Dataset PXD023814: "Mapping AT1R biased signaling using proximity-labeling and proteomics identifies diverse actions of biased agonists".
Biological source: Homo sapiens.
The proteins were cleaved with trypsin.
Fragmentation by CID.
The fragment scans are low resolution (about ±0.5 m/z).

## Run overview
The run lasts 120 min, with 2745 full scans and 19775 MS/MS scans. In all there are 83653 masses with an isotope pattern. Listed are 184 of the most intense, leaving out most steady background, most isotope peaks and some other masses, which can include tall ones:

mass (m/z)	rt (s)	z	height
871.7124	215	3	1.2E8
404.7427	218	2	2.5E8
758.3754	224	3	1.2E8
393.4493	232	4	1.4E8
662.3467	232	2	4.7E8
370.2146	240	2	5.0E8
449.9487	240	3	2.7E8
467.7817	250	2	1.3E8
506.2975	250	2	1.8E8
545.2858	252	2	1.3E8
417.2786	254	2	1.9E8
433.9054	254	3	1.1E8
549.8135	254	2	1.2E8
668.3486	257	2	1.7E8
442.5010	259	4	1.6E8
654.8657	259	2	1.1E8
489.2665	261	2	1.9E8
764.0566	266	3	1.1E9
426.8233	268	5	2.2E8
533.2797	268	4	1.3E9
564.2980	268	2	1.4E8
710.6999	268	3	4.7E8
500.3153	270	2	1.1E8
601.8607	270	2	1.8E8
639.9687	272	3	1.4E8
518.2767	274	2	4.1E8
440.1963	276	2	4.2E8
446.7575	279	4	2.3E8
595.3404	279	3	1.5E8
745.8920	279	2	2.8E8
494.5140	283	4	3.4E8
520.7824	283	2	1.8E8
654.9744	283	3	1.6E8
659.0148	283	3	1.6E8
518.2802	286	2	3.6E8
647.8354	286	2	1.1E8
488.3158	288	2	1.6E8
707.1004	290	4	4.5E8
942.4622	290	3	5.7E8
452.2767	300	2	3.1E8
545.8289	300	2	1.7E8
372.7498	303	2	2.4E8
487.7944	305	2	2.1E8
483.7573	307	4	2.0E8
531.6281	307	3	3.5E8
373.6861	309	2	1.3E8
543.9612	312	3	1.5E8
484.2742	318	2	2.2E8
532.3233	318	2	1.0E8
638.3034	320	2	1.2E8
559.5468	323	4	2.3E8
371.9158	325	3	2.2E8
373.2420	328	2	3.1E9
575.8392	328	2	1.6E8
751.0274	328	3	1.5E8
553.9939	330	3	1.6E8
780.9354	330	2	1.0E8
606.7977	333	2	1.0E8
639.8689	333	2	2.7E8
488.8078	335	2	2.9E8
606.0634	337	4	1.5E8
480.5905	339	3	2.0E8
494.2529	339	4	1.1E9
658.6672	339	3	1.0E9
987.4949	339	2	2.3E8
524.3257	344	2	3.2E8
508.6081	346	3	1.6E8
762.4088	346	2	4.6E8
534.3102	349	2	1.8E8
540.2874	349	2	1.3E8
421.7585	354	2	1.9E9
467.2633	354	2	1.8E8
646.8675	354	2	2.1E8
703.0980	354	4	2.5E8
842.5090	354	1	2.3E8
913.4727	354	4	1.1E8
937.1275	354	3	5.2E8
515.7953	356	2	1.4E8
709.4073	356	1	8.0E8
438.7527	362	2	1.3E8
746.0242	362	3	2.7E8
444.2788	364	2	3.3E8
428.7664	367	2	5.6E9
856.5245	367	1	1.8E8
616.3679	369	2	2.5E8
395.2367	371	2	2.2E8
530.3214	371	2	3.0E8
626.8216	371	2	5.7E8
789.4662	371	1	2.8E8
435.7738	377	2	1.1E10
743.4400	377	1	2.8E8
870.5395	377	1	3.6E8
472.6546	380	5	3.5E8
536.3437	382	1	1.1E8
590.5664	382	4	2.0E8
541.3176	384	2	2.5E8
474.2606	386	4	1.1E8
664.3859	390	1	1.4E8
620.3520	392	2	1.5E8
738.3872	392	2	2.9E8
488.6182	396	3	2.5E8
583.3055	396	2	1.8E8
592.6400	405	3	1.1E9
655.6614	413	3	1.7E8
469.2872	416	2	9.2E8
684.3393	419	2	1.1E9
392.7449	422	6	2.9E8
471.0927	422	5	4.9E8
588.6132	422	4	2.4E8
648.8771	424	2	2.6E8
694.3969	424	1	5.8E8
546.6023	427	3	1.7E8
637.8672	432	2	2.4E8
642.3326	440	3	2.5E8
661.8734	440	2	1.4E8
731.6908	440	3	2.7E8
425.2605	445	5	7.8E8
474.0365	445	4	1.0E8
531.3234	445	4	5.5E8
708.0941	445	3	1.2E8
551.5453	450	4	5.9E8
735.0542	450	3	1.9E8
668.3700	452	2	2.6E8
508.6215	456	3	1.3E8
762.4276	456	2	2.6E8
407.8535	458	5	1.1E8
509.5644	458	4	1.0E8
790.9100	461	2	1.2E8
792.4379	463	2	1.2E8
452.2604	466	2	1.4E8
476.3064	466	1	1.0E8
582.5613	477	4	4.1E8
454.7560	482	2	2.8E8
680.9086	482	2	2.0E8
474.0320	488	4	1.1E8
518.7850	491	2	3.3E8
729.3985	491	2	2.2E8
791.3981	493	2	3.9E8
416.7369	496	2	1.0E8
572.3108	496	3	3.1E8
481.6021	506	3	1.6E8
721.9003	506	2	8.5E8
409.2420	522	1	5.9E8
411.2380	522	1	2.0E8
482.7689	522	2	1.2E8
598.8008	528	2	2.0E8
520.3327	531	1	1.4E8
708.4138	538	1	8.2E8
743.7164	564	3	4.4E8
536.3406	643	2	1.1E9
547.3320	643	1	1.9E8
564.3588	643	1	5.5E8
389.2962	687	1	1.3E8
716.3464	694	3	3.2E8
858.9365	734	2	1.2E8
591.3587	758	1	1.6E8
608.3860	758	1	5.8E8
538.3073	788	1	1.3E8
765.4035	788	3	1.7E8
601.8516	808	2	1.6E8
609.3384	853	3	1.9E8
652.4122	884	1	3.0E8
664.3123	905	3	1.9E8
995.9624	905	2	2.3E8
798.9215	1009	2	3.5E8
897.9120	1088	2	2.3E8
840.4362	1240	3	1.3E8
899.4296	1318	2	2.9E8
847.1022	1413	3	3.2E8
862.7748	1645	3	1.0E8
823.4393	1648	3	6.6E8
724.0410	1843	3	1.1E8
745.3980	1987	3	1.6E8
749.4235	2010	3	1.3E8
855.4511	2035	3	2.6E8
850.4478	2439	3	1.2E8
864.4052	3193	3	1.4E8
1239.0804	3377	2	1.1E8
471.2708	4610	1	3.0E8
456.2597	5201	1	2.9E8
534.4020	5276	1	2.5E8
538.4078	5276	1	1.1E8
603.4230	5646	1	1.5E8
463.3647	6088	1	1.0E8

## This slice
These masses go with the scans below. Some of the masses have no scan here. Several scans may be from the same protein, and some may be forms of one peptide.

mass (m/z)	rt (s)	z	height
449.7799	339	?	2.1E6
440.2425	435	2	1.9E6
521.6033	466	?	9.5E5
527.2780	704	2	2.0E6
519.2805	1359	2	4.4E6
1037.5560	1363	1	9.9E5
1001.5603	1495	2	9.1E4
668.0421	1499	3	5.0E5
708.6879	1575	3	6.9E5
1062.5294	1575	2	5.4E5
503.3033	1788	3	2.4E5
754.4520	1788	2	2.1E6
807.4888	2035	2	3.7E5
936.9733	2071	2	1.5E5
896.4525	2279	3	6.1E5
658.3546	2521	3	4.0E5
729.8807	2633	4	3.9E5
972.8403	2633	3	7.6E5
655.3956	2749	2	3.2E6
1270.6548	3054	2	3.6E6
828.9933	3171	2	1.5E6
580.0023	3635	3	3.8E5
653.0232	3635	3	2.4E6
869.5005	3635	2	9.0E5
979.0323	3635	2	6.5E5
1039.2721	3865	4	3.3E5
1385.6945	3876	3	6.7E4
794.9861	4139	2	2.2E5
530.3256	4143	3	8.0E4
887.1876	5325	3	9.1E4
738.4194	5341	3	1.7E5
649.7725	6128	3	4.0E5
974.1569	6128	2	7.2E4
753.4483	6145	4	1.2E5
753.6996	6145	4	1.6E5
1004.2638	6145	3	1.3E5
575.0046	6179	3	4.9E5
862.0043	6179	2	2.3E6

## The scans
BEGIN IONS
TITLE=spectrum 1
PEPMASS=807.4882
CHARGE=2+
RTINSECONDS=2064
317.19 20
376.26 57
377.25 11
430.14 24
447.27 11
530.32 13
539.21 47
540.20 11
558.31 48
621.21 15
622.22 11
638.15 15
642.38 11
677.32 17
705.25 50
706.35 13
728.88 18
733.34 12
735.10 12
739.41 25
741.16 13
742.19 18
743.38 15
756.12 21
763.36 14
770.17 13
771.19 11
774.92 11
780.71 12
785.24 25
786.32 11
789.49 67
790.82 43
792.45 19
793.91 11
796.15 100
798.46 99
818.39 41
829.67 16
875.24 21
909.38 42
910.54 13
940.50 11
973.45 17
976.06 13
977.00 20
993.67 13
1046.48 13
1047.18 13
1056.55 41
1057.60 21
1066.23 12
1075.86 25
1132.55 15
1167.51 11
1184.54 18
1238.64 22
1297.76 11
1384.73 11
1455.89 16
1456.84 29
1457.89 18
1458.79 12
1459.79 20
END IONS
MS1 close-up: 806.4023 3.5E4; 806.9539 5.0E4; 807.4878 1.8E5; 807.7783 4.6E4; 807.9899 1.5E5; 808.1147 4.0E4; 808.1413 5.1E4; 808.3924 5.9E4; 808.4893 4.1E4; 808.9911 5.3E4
Explained peaks:
- y1, 376.26
- y2, 539.21
- y3, 638.15
- y4, 739.41
- y5, 796.15
- y6, 909.38
- y7, 1056.55
- y8, 1184.54
- y9, 1297.76
- b1, 317.19
- b2, 430.14
- b3, 558.31
- b4, 705.25
- b5, 818.39
- b6, 875.24
- b9, 1238.64
- y3-NH3, 621.21
- y8-NH3, 1167.51
- a3, 530.32
- a4, 677.32
- precursor-H2O++, 798.46
- y1 iso1, 377.25
- b4 iso1, 706.35
- y6 iso1, 910.54
Putative IDs:
- (tmt)-SIQFLGTVYK(tmt) (0.99)
Protein: Propionyl-CoA carboxylase alpha chain, mitochondrial (PCCA, P05165)

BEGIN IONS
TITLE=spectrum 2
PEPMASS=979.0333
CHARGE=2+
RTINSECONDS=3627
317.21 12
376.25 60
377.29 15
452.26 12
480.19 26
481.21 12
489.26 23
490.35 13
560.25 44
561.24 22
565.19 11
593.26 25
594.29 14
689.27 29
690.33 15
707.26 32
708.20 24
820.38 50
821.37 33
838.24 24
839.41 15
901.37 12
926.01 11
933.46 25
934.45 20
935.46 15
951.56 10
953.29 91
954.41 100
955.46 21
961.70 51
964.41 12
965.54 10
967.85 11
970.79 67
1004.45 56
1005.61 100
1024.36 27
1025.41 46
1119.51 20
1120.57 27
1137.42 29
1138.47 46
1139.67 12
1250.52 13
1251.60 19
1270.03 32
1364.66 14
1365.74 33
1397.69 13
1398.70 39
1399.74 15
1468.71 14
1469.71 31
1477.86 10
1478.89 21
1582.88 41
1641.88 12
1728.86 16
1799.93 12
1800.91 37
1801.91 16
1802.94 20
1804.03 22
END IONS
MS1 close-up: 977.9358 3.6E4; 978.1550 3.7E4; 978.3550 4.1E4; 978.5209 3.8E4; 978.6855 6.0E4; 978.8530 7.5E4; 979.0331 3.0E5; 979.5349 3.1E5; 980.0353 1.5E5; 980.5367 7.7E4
Explained peaks:
- y1, 376.25
- y2, 489.26
- y3, 560.25
- y5, 820.38
- y6, 933.46
- y7, 1004.45
- y8, 1119.51
- y10, 1364.66
- b1, 317.21
- b2, 480.19
- b3, 593.26
- b4, 707.26
- b5, 838.24
- b6, 953.29
- b7, 1024.36
- b8, 1137.42
- b11, 1468.71
- a2, 452.26
- a3, 565.19
- y4 or b4-H2O, 689.27
- y9 or b9-H2O, 1250.52
- precursor-NH3++, 970.79
- y1 iso1, 377.29
- y3 iso1, 561.24
- y5 iso1, 821.37
- b5 iso1, 839.41
Putative IDs:
- (tmt)-SYLNMDAIMEAIK(tmt) (0.99)
Protein: Propionyl-CoA carboxylase alpha chain, mitochondrial (PCCA, P05165)

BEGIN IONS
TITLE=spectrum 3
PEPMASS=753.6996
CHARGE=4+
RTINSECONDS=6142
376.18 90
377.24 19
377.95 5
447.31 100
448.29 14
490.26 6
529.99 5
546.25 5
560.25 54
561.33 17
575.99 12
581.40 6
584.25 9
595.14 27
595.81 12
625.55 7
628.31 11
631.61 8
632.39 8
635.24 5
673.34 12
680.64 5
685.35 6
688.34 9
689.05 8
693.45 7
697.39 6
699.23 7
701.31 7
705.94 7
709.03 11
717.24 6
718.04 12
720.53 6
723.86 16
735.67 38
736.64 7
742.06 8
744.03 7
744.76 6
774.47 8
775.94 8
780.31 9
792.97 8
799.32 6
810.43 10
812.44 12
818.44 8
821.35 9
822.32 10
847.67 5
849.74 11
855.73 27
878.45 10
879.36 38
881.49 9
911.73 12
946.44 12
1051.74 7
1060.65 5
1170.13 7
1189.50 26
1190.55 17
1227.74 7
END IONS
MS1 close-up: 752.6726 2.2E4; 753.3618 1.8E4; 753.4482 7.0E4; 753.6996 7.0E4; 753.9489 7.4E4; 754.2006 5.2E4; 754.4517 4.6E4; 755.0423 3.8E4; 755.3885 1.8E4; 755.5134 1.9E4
Explained peaks:
- y1, 376.18
- y2, 447.31
- y3, 560.25
- y4, 673.34
- y15++, 911.73
- b4, 584.25
- b5, 685.35
- b6, 799.32
- b7, 946.44
- b9, 1189.50
- b13++, 821.35
- b14++, 878.45
- b13-H2O++, 812.44
- y1 iso1, 377.24
- y2 iso1, 448.29
- y3 iso1, 561.33
- b9 iso1, 1190.55
Putative IDs:
- (tmt)-AGLITNFNEPINQIATQIAVLIAK(tmt) isolated at M+1 (0.85)
Protein: Importin-11 (IPO11, Q9UI26)

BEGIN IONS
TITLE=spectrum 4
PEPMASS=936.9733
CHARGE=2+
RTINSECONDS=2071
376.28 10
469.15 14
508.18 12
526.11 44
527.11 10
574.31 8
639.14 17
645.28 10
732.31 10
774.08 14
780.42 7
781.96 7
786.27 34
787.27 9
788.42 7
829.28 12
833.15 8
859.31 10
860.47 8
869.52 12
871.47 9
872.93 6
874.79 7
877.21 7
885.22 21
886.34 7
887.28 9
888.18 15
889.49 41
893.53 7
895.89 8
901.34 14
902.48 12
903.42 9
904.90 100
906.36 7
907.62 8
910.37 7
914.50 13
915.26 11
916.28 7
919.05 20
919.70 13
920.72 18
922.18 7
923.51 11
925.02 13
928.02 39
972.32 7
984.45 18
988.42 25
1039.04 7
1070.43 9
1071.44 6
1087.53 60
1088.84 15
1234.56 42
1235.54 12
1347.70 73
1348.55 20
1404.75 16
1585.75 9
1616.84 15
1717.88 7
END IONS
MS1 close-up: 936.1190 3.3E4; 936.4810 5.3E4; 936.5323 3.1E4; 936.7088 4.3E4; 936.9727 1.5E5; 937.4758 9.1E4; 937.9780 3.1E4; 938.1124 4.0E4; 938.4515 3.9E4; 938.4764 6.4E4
Explained peaks:
- y4, 469.15
- y5, 526.11
- y6, 639.14
- y7, 786.27
- y8, 885.22
- y9, 984.45
- b3, 574.31
- b4, 645.28
- b6, 889.49
- b7, 988.42
- b8, 1087.53
- b9, 1234.56
- b10, 1347.70
- b11, 1404.75
- b13, 1616.84
- b14, 1717.88
- y5-H2O, 508.18
- b6-H2O, 871.47
- precursor-H2O++, 928.02
- y5 iso1, 527.11
- y7 iso1, 787.27
- y8 iso1, 886.34
- b9 iso1, 1235.54
- b10 iso1, 1348.55
Putative IDs:
- (tmt)-C(cam)LAAEDVVFIGPDTH (0.99)
Protein: Propionyl-CoA carboxylase alpha chain, mitochondrial (PCCA, P05165)

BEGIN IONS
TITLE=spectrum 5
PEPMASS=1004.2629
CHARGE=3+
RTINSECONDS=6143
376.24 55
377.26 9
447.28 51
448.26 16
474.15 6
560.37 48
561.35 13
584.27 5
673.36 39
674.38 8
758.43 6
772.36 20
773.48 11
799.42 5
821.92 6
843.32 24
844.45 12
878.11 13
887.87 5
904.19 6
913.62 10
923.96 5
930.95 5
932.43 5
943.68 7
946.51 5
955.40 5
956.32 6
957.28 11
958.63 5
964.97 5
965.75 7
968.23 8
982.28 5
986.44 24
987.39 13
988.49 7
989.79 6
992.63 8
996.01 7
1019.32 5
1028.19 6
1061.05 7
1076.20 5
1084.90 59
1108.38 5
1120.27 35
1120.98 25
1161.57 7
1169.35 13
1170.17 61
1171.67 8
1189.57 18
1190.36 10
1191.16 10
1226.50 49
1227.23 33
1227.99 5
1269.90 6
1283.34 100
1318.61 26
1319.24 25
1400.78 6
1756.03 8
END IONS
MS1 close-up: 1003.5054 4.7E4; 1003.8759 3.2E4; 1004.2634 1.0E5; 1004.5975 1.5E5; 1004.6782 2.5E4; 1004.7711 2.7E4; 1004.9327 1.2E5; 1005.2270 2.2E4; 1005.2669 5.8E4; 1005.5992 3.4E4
Explained peaks:
- y1, 376.24
- y2, 447.28
- y3, 560.37
- y4, 673.36
- y5, 772.36
- b4, 584.27
- b6, 799.42
- b7, 946.51
- b9, 1189.57
- b13++, 821.92
- b14++, 878.11
- b15++, 913.62
- b17++, 1028.19
- b18++, 1084.90
- b19++, 1120.27
- b21++, 1226.50
- b9-H2O, 1171.67
- a9, 1161.57
- y1 iso1, 377.26
- y2 iso1, 448.26
- y3 iso1, 561.35
- y4 iso1, 674.38
- y5 iso1, 773.48
Putative IDs:
- (tmt)-AGLITNFNEPINQIATQIAVLIAK(tmt) (0.99)
Protein: Importin-11 (IPO11, Q9UI26)

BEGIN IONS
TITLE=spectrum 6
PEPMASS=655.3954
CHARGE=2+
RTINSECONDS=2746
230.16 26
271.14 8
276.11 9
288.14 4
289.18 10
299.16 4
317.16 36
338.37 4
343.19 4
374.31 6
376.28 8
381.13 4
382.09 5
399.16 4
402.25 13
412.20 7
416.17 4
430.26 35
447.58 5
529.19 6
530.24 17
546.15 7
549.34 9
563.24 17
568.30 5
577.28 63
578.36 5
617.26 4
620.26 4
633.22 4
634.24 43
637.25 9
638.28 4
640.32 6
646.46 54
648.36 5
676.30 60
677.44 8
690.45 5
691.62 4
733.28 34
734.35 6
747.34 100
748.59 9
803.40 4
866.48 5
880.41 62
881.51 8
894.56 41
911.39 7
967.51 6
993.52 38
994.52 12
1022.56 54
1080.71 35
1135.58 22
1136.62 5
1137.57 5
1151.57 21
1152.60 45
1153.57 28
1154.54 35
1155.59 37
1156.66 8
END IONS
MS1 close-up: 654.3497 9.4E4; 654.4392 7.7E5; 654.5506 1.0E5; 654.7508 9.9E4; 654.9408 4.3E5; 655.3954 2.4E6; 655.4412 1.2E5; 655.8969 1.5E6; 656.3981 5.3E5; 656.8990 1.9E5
Explained peaks:
- y2, 288.14
- y3, 416.17
- y4, 563.24
- y5, 634.24
- y6, 733.28
- y7, 880.41
- y8, 993.52
- b1, 317.16
- b2, 430.26
- b3, 577.28
- b4, 676.30
- b5, 747.34
- b6, 894.56
- b7, 1022.56
- b8, 1135.58
- y2-NH3, 271.14
- y3-NH3, 399.16
- y4-NH3, 546.15
- y5-NH3, 617.26
- b2-H2O, 412.20
- a1, 289.18
- a2, 402.25
- a3, 549.34
- a4, 648.36
- a6, 866.48
- precursor-H2O++, 646.46
- b3 iso1, 578.36
- b4 iso1, 677.44
- y6 iso1, 734.35
- y7 iso1, 881.51
- y8 iso1, 994.52
- b8 iso1, 1136.62
Putative IDs:
- (tmt)-SLFVAFQLR (0.99)
Protein: Propionyl-CoA carboxylase alpha chain, mitochondrial (PCCA, P05165)

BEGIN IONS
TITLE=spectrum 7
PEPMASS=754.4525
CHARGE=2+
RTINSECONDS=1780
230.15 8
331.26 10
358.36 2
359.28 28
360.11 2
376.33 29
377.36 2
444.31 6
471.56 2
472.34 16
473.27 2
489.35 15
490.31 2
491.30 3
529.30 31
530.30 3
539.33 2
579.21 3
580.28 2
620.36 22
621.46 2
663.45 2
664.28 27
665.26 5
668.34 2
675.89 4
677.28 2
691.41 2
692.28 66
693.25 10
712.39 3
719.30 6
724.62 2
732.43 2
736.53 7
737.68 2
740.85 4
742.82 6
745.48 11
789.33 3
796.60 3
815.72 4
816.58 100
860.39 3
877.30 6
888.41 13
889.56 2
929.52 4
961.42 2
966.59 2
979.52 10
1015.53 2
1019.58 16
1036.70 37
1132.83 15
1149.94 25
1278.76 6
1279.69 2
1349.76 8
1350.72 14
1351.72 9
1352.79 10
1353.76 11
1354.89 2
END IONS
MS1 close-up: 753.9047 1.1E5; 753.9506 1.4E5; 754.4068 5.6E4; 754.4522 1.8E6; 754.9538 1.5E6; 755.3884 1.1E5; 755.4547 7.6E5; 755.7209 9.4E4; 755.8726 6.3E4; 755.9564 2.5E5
Explained peaks:
- y1, 376.33
- y2, 489.35
- y3, 620.36
- y5, 816.58
- y6, 979.52
- y7, 1036.70
- y8, 1149.94
- b1, 359.28
- b2, 472.34
- b3, 529.30
- b4, 692.28
- b5, 789.33
- b6, 888.41
- b7, 1019.58
- y1-H2O, 358.36
- a1, 331.26
- a2, 444.31
- b8 or y8-NH3, 1132.83
- precursor-H2O++, 745.48
- b1 iso1, 360.11
- y1 iso1, 377.36
- b2 iso1, 473.27
- b3 iso1, 530.30
- y3 iso1, 621.46
- b4 iso1, 693.25
- b6 iso1, 889.56
Putative IDs:
- (tmt)-EIGYPVMIK(tmt) (0.99)
Protein: Propionyl-CoA carboxylase alpha chain, mitochondrial (PCCA, P05165)

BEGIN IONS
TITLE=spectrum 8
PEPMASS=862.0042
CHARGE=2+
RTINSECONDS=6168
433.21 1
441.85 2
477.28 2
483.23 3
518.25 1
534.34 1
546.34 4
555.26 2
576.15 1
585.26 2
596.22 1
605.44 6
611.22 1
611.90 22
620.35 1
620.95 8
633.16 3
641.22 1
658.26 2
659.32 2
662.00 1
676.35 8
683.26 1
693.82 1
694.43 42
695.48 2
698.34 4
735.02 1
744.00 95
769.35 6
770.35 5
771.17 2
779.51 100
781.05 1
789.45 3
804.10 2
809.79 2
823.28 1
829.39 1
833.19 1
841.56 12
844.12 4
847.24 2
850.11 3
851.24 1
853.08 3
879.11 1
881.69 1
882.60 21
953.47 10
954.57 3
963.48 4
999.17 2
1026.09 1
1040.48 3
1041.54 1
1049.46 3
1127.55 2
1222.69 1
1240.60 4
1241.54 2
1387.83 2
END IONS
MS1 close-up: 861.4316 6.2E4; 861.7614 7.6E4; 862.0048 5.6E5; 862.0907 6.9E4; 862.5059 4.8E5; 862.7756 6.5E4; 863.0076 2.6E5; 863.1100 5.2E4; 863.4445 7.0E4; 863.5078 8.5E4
Explained peaks:
- y4, 483.23
- y8, 841.56
- b4, 698.34
- b5, 769.35
- b6, 882.60
- b7, 953.47
- b8, 1040.48
- b10, 1240.60
- precursor-H2O++, 853.08
- b8 iso1, 1041.54
- b10 iso1, 1241.54
Putative IDs:
- (tmt)-NQLLAIASSLFVAF (0.90)
Protein: Propionyl-CoA carboxylase alpha chain, mitochondrial (PCCA, P05165)

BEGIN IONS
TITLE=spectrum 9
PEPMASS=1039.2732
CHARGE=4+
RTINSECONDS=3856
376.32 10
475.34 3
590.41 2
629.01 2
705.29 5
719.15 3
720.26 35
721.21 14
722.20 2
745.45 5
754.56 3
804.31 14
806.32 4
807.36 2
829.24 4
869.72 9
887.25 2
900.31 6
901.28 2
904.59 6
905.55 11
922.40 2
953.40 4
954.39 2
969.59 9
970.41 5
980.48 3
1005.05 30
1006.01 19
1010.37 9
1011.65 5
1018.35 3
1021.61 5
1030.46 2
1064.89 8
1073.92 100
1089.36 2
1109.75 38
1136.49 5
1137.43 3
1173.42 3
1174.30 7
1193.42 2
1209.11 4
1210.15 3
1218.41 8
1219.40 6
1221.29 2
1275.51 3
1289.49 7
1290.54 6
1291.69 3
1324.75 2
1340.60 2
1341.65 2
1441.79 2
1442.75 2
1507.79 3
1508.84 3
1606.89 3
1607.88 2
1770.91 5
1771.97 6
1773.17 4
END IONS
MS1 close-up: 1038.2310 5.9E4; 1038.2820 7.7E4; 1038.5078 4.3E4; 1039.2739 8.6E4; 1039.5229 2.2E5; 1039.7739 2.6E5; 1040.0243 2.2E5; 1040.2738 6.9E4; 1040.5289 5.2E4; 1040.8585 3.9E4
Explained peaks:
- y1, 376.32
- y2, 475.34
- y3, 590.41
- y4, 705.29
- y5, 806.32
- y6, 953.40
- y7, 1010.37
- y18++, 1073.92
- y21++, 1209.11
- b4, 720.26
- b6, 980.48
- b11, 1507.79
- b12, 1606.89
- b12++, 804.31
- b13++, 869.72
- b15++, 969.59
- b16++, 1005.05
- y18-H2O++ or y18-NH3++, 1064.89
- b4 iso1, 721.21
- y5 iso1, 807.36
- y6 iso1, 954.39
- b11 iso1, 1508.84
- b12 iso1, 1607.88
Putative IDs:
- (tmt)-NYNVPYEPDSVVMAEAPPGVETDLIDVGFTDDVK(tmt) (0.90)
Protein: IST1 homolog (IST1, P53990)

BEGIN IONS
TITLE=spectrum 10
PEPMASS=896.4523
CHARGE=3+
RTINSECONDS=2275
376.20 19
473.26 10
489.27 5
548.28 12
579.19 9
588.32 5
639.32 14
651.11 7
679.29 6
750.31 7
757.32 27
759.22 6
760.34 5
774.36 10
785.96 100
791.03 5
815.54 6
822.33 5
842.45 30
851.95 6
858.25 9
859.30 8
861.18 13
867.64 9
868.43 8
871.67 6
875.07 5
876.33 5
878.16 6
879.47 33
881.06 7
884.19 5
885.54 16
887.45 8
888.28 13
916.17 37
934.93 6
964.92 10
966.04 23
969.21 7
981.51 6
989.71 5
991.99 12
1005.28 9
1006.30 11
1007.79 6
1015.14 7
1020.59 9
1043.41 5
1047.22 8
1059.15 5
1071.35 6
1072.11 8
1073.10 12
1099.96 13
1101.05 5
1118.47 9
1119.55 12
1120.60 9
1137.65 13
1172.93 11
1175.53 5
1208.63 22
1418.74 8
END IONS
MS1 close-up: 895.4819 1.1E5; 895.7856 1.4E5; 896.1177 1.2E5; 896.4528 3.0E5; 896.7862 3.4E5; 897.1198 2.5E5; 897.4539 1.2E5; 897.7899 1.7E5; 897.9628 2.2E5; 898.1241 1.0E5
Explained peaks:
- y1, 376.20
- y3, 548.28
- y4, 679.29
- y5, 750.31
- y12++, 757.32
- y16++, 964.92
- y18++, 1072.11
- b7, 759.22
- b8, 858.25
- b10, 1118.47
- b11, 1175.53
- b11++, 588.32
- y2-H2O, 473.26
- b11-H2O++, 579.19
- b9 or b19++, 1005.28
Putative IDs:
- C(cam)LAAEDVVFIGPDTHAIQAMGDK(tmt) (0.99)
Protein: Propionyl-CoA carboxylase alpha chain, mitochondrial (PCCA, P05165)

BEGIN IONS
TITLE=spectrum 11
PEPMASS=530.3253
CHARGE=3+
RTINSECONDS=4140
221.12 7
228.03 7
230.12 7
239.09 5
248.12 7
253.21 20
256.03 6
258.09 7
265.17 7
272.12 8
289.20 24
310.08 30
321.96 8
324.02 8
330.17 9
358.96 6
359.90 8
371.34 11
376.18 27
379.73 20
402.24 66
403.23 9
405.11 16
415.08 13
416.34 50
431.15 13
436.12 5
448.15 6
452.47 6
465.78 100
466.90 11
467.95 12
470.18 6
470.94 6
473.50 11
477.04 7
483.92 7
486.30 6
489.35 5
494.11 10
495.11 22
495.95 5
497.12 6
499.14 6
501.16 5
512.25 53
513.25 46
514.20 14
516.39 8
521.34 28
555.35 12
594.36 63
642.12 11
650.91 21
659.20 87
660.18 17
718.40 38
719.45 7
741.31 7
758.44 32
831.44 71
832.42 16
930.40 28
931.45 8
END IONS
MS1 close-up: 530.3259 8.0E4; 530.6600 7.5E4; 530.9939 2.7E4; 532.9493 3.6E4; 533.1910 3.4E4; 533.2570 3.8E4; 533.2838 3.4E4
Explained peaks:
- y2, 289.20
- y3, 402.24
- y5, 659.20
- y5++, 330.17
- y6, 758.44
- y6++, 379.73
- y7++, 436.12
- b3, 555.35
- b4, 718.40
- b5, 831.44
- b5++, 416.34
- b6, 930.40
- b6++, 465.78
- b8++, 594.36
- b9++, 650.91
- y2-NH3, 272.12
- b9-H2O++ or y5-NH3, 642.12
- y3 iso1, 403.23
- y5 iso1, 660.18
- b4 iso1, 719.45
- b5 iso1, 832.42
- b6 iso1, 931.45
Putative IDs:
- (tmt)-ILVYLVQEINR (0.99)
Protein: V-type proton ATPase 116 kDa subunit a 2 (ATP6V0A2, Q9Y487)

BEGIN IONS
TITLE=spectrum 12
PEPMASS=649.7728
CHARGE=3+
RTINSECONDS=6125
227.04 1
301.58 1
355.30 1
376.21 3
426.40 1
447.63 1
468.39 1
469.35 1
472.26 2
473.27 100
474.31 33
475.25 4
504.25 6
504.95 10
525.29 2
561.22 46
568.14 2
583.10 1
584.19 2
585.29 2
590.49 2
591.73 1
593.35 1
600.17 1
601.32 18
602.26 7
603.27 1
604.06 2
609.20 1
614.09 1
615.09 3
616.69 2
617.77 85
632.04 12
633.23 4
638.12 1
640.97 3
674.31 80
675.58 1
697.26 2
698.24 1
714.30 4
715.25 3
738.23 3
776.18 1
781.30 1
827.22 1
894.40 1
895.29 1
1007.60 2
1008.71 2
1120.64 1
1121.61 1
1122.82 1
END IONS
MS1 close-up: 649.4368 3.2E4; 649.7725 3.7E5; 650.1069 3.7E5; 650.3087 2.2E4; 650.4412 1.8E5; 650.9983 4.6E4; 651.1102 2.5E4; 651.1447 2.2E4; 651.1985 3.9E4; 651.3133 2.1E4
Explained peaks:
- y1, 376.21
- y2, 473.27
- y3, 601.32
- y4, 714.30
- b7, 1007.60
- b7++, 504.25
- b8++, 561.22
- b9++, 617.77
- b10++, 674.31
- y2 iso1, 474.31
- y3 iso1, 602.26
Putative IDs:
- (tmt)-ILEPVLLLLLQPK(tmt) (0.99)
Protein: Protein DOP1B (DOP1B, Q9Y3R5)

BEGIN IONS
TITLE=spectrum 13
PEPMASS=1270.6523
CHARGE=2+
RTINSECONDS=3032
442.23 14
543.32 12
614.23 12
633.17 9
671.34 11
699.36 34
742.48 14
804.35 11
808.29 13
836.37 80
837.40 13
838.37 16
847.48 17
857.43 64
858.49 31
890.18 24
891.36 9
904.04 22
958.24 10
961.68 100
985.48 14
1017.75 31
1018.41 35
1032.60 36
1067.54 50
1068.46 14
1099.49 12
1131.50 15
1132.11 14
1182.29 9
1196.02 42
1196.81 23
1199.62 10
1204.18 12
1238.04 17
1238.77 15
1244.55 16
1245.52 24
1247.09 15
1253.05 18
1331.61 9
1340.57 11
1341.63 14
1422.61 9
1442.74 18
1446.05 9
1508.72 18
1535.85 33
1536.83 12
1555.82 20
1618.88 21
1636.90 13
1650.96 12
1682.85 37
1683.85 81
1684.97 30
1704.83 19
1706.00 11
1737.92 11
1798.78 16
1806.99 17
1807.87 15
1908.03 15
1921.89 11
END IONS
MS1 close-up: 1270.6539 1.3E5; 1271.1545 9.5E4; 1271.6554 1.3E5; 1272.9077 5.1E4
Explained peaks:
- y7, 847.48
- y13, 1508.72
- y15, 1704.83
- y19++, 1099.49
- b4, 699.36
- b5, 836.37
- b7, 1032.60
- b10, 1422.61
- b11, 1535.85
- b12, 1636.90
- b14, 1806.99
- b14++, 904.04
- b15, 1921.89
- b15++, 961.68
- b17++, 1067.54
- b19++, 1196.02
- b12-H2O, 1618.88
- a4, 671.34
- b5 iso1, 837.40
- b11 iso1, 1536.83
- y15 iso1, 1706.00
- b14 iso1, 1807.87
Putative IDs:
- (tmt)-LQVEHPVTEC(cam)ITGLDLVQEM (0.99)
Protein: Propionyl-CoA carboxylase alpha chain, mitochondrial (PCCA, P05165)

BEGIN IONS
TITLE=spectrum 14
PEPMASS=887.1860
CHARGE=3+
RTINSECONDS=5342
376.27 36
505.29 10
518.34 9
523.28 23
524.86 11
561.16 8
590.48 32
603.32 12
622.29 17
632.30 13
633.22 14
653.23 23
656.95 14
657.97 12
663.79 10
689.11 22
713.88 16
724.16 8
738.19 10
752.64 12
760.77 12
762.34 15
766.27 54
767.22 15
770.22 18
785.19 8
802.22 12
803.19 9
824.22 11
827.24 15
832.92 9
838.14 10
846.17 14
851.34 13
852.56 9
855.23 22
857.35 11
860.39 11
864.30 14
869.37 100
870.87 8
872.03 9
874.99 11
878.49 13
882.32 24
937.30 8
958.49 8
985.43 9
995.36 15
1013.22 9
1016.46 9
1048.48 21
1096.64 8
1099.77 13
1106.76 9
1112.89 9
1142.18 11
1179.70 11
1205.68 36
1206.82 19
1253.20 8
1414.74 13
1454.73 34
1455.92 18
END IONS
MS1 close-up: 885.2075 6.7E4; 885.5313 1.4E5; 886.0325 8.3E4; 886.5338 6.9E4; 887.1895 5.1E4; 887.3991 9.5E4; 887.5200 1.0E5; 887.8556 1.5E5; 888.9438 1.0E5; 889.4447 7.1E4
Explained peaks:
- y1, 376.27
- y2, 523.28
- y3, 622.29
- y4, 785.19
- y5, 882.32
- y6, 995.36
- y8, 1205.68
- y8++, 603.32
- y12++, 870.87
- b4, 653.23
- b5, 766.27
- b8, 1048.48
- b9, 1179.70
- b9++, 590.48
- b10++, 663.79
- b11, 1454.73
- b13++, 832.92
- y2-H2O, 505.29
- y5-H2O, 864.30
- b5 iso1, 767.22
- y8 iso1, 1206.82
- b11 iso1, 1455.92
Putative IDs:
- (tmt)-VNPILGPQMFQPILPYVFK(tmt) (0.99)
Protein: Importin-11 (IPO11, Q9UI26)

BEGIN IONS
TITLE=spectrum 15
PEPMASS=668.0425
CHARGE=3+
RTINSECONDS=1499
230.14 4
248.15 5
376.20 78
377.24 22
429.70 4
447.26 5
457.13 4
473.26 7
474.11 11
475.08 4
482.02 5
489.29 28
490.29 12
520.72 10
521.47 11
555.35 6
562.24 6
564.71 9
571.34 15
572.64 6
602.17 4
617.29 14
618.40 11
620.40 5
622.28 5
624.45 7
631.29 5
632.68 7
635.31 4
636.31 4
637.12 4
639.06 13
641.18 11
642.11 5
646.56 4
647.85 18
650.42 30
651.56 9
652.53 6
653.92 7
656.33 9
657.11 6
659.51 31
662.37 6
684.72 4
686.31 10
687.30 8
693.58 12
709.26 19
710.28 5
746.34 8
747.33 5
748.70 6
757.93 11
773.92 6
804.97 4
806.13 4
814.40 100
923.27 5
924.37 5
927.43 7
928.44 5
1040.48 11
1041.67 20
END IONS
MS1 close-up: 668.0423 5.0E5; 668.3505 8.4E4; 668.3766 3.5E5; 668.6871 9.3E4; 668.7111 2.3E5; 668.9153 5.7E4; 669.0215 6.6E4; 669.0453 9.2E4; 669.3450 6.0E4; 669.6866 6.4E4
Explained peaks:
- y1, 376.20
- y2, 489.29
- y3, 617.29
- y4, 746.34
- b3, 571.34
- b4, 686.31
- b7, 927.43
- b8, 1040.48
- b8++, 520.72
- b9++, 564.71
- b11++, 693.58
- b13++, 814.40
- y1 iso1, 377.24
- y2 iso1, 490.29
- y4 iso1, 747.33
- b7 iso1, 928.44
Putative IDs:
- (tmt)-ELVDPSGLSEEQLK(tmt) (0.99)
Protein: Band 4.1-like protein 4A (EPB41L4A, Q9HCS5)

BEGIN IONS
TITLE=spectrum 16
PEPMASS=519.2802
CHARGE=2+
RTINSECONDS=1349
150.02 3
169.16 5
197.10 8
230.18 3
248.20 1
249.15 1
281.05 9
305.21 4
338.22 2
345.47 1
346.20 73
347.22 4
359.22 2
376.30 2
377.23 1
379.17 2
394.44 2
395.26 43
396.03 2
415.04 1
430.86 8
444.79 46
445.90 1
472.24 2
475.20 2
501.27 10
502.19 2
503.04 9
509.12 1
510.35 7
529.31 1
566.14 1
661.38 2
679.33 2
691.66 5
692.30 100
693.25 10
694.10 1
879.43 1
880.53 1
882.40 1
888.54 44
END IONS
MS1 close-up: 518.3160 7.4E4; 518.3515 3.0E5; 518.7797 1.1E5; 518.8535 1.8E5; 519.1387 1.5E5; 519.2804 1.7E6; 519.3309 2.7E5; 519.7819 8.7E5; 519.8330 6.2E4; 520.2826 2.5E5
Against scan 7, the neutral mass is about 470.34 Da lighter. Recurring here: scan 7's b4 and b6. Shifted by that mass: scan 7's y3 to 150.02 (y1 here), y5 to 346.20 (y3 here).
Explained peaks:
- y1, 150.02
- y2, 249.15
- y3, 346.20
- b4, 692.30
- b6, 888.54
- y6-H2O, 661.38
- a3, 501.27
- precursor-H2O++, 510.35
- b4 iso1, 693.25
Putative IDs:
- (tmt)-EIGYPVM (0.99)
Protein: Propionyl-CoA carboxylase alpha chain, mitochondrial (PCCA, P05165)

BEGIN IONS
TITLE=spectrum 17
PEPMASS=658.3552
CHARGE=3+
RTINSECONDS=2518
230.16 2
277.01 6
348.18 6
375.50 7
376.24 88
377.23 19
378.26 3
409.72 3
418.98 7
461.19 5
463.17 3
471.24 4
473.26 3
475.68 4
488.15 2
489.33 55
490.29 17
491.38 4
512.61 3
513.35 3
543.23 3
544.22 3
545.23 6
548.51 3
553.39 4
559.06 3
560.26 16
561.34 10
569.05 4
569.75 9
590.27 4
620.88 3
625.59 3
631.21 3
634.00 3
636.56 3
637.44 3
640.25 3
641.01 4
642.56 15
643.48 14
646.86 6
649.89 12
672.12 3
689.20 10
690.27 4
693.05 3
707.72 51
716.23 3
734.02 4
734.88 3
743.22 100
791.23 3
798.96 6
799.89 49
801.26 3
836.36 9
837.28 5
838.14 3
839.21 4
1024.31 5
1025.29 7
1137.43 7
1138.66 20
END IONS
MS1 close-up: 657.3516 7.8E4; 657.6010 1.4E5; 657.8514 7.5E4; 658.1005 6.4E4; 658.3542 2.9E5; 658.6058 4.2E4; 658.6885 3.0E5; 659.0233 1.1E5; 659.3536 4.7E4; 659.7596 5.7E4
Against scan 2, the neutral mass is about 15.99 Da heavier. The peaks in common include scan 2's b7, b8, y1, y2 and y3. Shifted by that mass: that scan's y5 to 836.36.
Explained peaks:
- y1, 376.24
- y2, 489.33
- y3, 560.26
- y5, 836.36
- b7, 1024.31
- b8, 1137.43
- b8++, 569.75
- b9++, 642.56
- b10++, 707.72
- b11++, 743.22
- b12++, 799.89
- y2-H2O, 471.24
- y3-NH3, 543.23
- y4 or b4-H2O, 689.20
- y1 iso1, 377.23
- y2 iso1, 490.29
- y5 iso1, 837.28
Putative IDs:
- (tmt)-SYLNMDAIM(ox)EAIK(tmt) (0.99)
Protein: Propionyl-CoA carboxylase alpha chain, mitochondrial (PCCA, P05165)

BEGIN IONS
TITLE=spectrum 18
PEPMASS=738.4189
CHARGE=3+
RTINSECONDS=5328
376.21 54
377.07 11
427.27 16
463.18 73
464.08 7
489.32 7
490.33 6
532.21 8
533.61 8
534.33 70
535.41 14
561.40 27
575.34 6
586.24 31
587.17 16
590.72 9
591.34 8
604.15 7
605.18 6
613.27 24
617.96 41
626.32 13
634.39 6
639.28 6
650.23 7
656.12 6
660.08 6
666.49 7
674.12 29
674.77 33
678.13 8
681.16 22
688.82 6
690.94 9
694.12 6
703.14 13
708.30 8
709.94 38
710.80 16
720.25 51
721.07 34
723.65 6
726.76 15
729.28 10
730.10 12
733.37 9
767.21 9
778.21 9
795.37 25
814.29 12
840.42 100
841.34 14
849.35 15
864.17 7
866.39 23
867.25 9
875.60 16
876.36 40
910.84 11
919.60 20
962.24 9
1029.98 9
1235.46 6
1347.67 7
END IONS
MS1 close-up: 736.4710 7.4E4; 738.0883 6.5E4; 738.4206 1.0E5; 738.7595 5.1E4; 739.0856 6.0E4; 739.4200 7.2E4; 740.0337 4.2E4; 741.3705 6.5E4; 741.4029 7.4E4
Explained peaks:
- y1, 376.21
- y2, 463.18
- y3, 534.33
- y5, 795.37
- y6, 866.39
- b3, 591.34
- b7++, 561.40
- b8++, 617.96
- b9, 1347.67
- b9++, 674.77
- b10++, 709.94
- b11++, 767.21
- b12++, 840.42
- b13++, 876.36
- b14++, 919.60
- y6-NH3, 849.35
- y10-H2O++, 666.49
- b4-H2O, 733.37
- y1 iso1, 377.07
- y2 iso1, 464.08
- y3 iso1, 535.41
- y6 iso1, 867.25
Putative IDs:
- (tmt)-TFLC(cam)IQELIANFASK(tmt) (0.99)
Protein: Protein DOP1B (DOP1B, Q9Y3R5)

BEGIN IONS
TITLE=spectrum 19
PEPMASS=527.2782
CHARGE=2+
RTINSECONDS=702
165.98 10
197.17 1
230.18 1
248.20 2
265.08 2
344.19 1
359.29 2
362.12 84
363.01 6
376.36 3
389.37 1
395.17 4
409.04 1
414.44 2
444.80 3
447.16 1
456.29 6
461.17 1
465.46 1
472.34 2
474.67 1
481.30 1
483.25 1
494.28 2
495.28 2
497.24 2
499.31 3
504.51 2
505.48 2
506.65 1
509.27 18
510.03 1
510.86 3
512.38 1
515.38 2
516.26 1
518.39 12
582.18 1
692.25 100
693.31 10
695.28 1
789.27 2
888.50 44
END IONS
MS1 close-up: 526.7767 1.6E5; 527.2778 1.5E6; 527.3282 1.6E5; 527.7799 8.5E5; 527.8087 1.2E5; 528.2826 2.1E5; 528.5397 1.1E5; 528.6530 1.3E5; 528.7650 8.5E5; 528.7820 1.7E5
Relative to scan 16, this peptide measures about 16.00 Da heavier. Shared peaks include scan 16's b4 and b6. Shifted by that mass: scan 16's y1 to 165.98, y3 to 362.12.
Explained peaks:
- y1, 165.98
- y3, 362.12
- b4, 692.25
- b6, 888.50
- precursor-H2O++, 518.39
- y3 iso1, 363.01
- b4 iso1, 693.31
Putative IDs:
- (tmt)-EIGYPVM(ox) (0.99)
Protein: Propionyl-CoA carboxylase alpha chain, mitochondrial (PCCA, P05165)

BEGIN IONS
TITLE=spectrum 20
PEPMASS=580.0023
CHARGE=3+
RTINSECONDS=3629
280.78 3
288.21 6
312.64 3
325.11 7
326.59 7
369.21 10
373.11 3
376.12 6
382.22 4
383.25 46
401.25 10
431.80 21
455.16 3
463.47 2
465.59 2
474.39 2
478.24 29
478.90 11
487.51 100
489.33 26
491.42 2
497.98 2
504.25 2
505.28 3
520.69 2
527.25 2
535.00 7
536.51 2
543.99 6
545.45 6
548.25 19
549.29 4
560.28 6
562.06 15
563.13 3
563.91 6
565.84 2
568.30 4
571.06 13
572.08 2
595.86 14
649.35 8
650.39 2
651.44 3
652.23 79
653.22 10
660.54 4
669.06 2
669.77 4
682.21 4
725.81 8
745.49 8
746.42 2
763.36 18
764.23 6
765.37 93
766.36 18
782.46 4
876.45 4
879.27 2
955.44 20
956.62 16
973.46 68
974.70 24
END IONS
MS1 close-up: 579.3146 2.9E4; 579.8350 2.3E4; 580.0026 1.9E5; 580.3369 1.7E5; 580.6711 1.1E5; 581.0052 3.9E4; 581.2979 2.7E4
Explained peaks:
- y2, 288.21
- y3, 401.25
- y4, 548.25
- y5, 649.35
- y6, 763.36
- y6++, 382.22
- y7, 876.45
- y8, 973.46
- y8++, 487.51
- b2, 489.33
- b3, 652.23
- b4, 765.37
- b5++, 431.80
- b8++, 595.86
- b10++, 725.81
- b11++, 782.46
- y3-H2O, 383.25
- y8-H2O++, 478.24
- y4 iso1, 549.29
- y5 iso1, 650.39
- b3 iso1, 653.22
- y6 iso1, 764.23
- b4 iso1, 766.36
Putative IDs:
- (tmt)-VC(cam)YLPLNTFLLR (0.99)
Protein: FERM, ARHGEF and pleckstrin domain-containing protein 1 (FARP1, Q9Y4F1)

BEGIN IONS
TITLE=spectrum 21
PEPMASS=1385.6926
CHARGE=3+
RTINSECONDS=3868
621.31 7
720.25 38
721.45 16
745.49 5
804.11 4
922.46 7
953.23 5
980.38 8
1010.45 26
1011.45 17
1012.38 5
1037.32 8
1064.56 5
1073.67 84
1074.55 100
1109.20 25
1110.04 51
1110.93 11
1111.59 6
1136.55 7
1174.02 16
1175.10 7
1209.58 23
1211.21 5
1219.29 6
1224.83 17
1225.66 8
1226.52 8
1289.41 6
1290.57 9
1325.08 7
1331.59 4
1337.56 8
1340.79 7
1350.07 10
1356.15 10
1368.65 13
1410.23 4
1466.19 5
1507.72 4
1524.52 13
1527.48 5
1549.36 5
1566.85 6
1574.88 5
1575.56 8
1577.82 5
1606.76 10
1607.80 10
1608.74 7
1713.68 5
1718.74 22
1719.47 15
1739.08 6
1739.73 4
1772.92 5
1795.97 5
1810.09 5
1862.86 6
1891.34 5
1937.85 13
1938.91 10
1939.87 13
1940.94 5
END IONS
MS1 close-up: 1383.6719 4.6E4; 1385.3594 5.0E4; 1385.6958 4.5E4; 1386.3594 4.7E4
Explained peaks:
- y7, 1010.45
- y9, 1224.83
- y10, 1337.56
- y14, 1795.97
- y18++, 1073.67
- y19++, 1109.20
- y20++, 1174.02
- y21++, 1209.58
- b3, 621.31
- b4, 720.25
- b6, 980.38
- b11, 1507.72
- b12, 1606.76
- b15, 1937.85
- y18-H2O++, 1064.56
- b4 iso1, 721.45
- y7 iso1, 1011.45
- y9 iso1, 1225.66
- b12 iso1, 1607.80
- b15 iso1, 1938.91
Putative IDs:
- (tmt)-NYNVPYEPDSVVMAEAPPGVETDLIDVGFTDDVK(tmt) isolated at M+1 (0.90)
Protein: IST1 homolog (IST1, P53990)

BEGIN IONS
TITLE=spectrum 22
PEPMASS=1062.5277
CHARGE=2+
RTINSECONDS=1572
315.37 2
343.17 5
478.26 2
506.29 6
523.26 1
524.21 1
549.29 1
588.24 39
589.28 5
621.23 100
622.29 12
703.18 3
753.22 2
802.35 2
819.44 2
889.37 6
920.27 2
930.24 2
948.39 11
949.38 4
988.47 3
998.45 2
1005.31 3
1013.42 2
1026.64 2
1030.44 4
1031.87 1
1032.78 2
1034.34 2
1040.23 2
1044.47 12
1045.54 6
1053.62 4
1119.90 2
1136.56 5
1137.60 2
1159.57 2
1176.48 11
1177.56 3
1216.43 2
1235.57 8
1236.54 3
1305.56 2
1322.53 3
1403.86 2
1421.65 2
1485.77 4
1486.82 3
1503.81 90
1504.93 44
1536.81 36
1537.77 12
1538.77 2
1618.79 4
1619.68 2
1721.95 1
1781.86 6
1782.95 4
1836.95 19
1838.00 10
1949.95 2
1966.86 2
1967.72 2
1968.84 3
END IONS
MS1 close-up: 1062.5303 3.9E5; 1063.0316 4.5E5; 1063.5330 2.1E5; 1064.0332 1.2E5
Explained peaks:
- y5, 588.24
- y6, 703.18
- y8, 889.37
- y9, 988.47
- y11, 1176.48
- y14, 1503.81
- y15, 1618.79
- y16, 1781.86
- b1, 343.17
- b2, 506.29
- b3, 621.23
- b5, 819.44
- b6, 948.39
- b7, 1005.31
- b8, 1136.56
- b9, 1235.57
- b10, 1322.53
- b11, 1421.65
- b12, 1536.81
- b15, 1836.95
- b16, 1949.95
- y14-H2O, 1485.77
- b11-H2O, 1403.86
- a2, 478.26
- precursor-H2O++, 1053.62
- y5 iso1, 589.28
- b3 iso1, 622.29
- b6 iso1, 949.38
- b8 iso1, 1137.60
- y11 iso1, 1177.56
- b9 iso1, 1236.54
- y14-H2O iso1, 1486.82
- y14 iso1, 1504.93
- b12 iso1, 1537.77
- y15 iso1, 1619.68
- y16 iso1, 1782.95
- b15 iso1, 1838.00
Putative IDs:
- (tmt)-LYDPTEGMVSVDGQDIR (0.99)
Protein: ATP-dependent translocase ABCB1 (ABCB1, P08183)

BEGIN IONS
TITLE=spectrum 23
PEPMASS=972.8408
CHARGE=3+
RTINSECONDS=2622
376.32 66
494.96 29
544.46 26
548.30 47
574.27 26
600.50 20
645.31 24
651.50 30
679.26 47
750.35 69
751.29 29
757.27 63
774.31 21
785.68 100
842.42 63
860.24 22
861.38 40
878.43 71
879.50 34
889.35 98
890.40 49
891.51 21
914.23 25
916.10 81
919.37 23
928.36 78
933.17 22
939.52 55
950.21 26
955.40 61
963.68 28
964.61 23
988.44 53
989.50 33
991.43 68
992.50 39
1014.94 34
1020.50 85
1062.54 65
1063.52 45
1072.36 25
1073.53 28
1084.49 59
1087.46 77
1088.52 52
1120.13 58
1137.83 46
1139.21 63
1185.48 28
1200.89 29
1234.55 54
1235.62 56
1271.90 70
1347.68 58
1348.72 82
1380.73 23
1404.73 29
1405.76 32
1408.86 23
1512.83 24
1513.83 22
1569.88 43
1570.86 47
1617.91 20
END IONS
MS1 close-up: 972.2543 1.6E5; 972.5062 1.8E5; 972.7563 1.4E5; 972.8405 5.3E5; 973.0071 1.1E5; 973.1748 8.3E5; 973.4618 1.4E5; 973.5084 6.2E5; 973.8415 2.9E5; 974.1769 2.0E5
Compared with scan 10, this peptide measures about 229.17 Da heavier. Recurring here: that scan's y1, y3, y4, y5, y12++ and y18++. Shifted by that mass: scan 10's b7 to 988.44, b8 to 1087.46, b10 to 1347.68, b11 to 1404.73.
Explained peaks:
- y1, 376.32
- y3, 548.30
- y4, 679.26
- y5, 750.35
- y6, 878.43
- y7, 991.43
- y8, 1062.54
- y9++, 600.50
- y12, 1512.83
- y12++, 757.27
- y13, 1569.88
- y13++, 785.68
- y14++, 842.42
- y17++, 1014.94
- y18++, 1072.36
- b3, 574.27
- b4, 645.31
- b5, 774.31
- b6, 889.35
- b7, 988.44
- b7++, 494.96
- b8, 1087.46
- b8++, 544.46
- b9, 1234.55
- b10, 1347.68
- b11, 1404.73
- b15++, 928.36
- b16++, 963.68
- b17++, 1020.50
- b18++, 1084.49
- b20++, 1185.48
- b15-H2O++ or b15-NH3++, 919.37
- y5 iso1, 751.29
- y6 iso1, 879.50
- b6 iso1, 890.40
- b7 iso1, 989.50
- y7 iso1, 992.50
- y8 iso1, 1063.52
- b8 iso1, 1088.52
- b11 iso1, 1405.76
- y12 iso1, 1513.83
- y13 iso1, 1570.86
Putative IDs:
- (tmt)-C(cam)LAAEDVVFIGPDTHAIQAMGDK(tmt) (0.99)
Protein: Propionyl-CoA carboxylase alpha chain, mitochondrial (PCCA, P05165)

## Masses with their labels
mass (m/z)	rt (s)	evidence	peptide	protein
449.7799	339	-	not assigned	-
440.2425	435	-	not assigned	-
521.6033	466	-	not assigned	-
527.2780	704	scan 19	(tmt)-EIGYPVM(ox)	PCCA
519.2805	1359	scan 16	(tmt)-EIGYPVM	PCCA
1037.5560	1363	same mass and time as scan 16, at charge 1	(tmt)-EIGYPVM	PCCA
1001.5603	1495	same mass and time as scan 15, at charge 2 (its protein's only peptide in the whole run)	(tmt)-ELVDPSGLSEEQLK(tmt)	EPB41L4A (rests on one peptide)
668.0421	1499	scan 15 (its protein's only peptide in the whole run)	(tmt)-ELVDPSGLSEEQLK(tmt)	EPB41L4A (rests on one peptide)
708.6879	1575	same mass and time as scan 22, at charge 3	(tmt)-LYDPTEGMVSVDGQDIR	ABCB1
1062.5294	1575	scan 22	(tmt)-LYDPTEGMVSVDGQDIR	ABCB1
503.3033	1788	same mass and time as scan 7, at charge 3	(tmt)-EIGYPVMIK(tmt)	PCCA
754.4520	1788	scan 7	(tmt)-EIGYPVMIK(tmt)	PCCA
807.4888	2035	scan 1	(tmt)-SIQFLGTVYK(tmt)	PCCA
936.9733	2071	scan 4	(tmt)-C(cam)LAAEDVVFIGPDTH	PCCA
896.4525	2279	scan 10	C(cam)LAAEDVVFIGPDTHAIQAMGDK(tmt)	PCCA
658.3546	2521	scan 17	(tmt)-SYLNMDAIM(ox)EAIK(tmt)	PCCA
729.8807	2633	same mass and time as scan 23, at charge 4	(tmt)-C(cam)LAAEDVVFIGPDTHAIQAMGDK(tmt)	PCCA
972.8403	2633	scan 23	(tmt)-C(cam)LAAEDVVFIGPDTHAIQAMGDK(tmt)	PCCA
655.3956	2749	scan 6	(tmt)-SLFVAFQLR	PCCA
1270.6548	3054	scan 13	(tmt)-LQVEHPVTEC(cam)ITGLDLVQEM	PCCA
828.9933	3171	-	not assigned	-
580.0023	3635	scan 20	(tmt)-VC(cam)YLPLNTFLLR	FARP1
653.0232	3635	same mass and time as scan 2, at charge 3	(tmt)-SYLNMDAIMEAIK(tmt)	PCCA
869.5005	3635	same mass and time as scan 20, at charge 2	(tmt)-VC(cam)YLPLNTFLLR	FARP1
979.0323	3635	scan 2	(tmt)-SYLNMDAIMEAIK(tmt)	PCCA
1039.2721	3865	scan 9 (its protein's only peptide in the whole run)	(tmt)-NYNVPYEPDSVVMAEAPPGVETDLIDVGFTDDVK(tmt)	IST1 (rests on one peptide)
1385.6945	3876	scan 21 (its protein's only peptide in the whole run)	(tmt)-NYNVPYEPDSVVMAEAPPGVETDLIDVGFTDDVK(tmt) isolated at M+1	IST1 (rests on one peptide)
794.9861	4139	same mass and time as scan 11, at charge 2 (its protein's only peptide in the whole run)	(tmt)-ILVYLVQEINR	ATP6V0A2 (rests on one peptide)
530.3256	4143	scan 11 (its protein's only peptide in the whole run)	(tmt)-ILVYLVQEINR	ATP6V0A2 (rests on one peptide)
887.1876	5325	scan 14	(tmt)-VNPILGPQMFQPILPYVFK(tmt)	IPO11
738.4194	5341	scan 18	(tmt)-TFLC(cam)IQELIANFASK(tmt)	DOP1B
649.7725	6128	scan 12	(tmt)-ILEPVLLLLLQPK(tmt)	DOP1B
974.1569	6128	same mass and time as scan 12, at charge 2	(tmt)-ILEPVLLLLLQPK(tmt)	DOP1B
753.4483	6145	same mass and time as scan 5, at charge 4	(tmt)-AGLITNFNEPINQIATQIAVLIAK(tmt)	IPO11
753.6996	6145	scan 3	(tmt)-AGLITNFNEPINQIATQIAVLIAK(tmt) isolated at M+1	IPO11
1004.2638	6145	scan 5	(tmt)-AGLITNFNEPINQIATQIAVLIAK(tmt)	IPO11
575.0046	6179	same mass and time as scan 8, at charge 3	(tmt)-NQLLAIASSLFVAF	PCCA
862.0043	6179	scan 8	(tmt)-NQLLAIASSLFVAF	PCCA

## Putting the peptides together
- Scans 1, 2, 4, 6, 7, 8, 10, 13, 16, 17, 19 and 23: 9 peptides of Propionyl-CoA carboxylase alpha chain, mitochondrial (PCCA, P05165). These scans cover residues 120-132, 155-177, 211-219, 354-373, 523-539 and 626-635 of its 728 residues.
- Scans 3, 5 and 14: 2 peptides of Importin-11 (IPO11, Q9UI26). These scans cover residues 92-115 and 758-776 of its 975 residues.
- Scans 12 and 18: 2 peptides of Protein DOP1B (DOP1B, Q9Y3R5). These scans cover residues 626-640 and 995-1007 of its 2298 residues.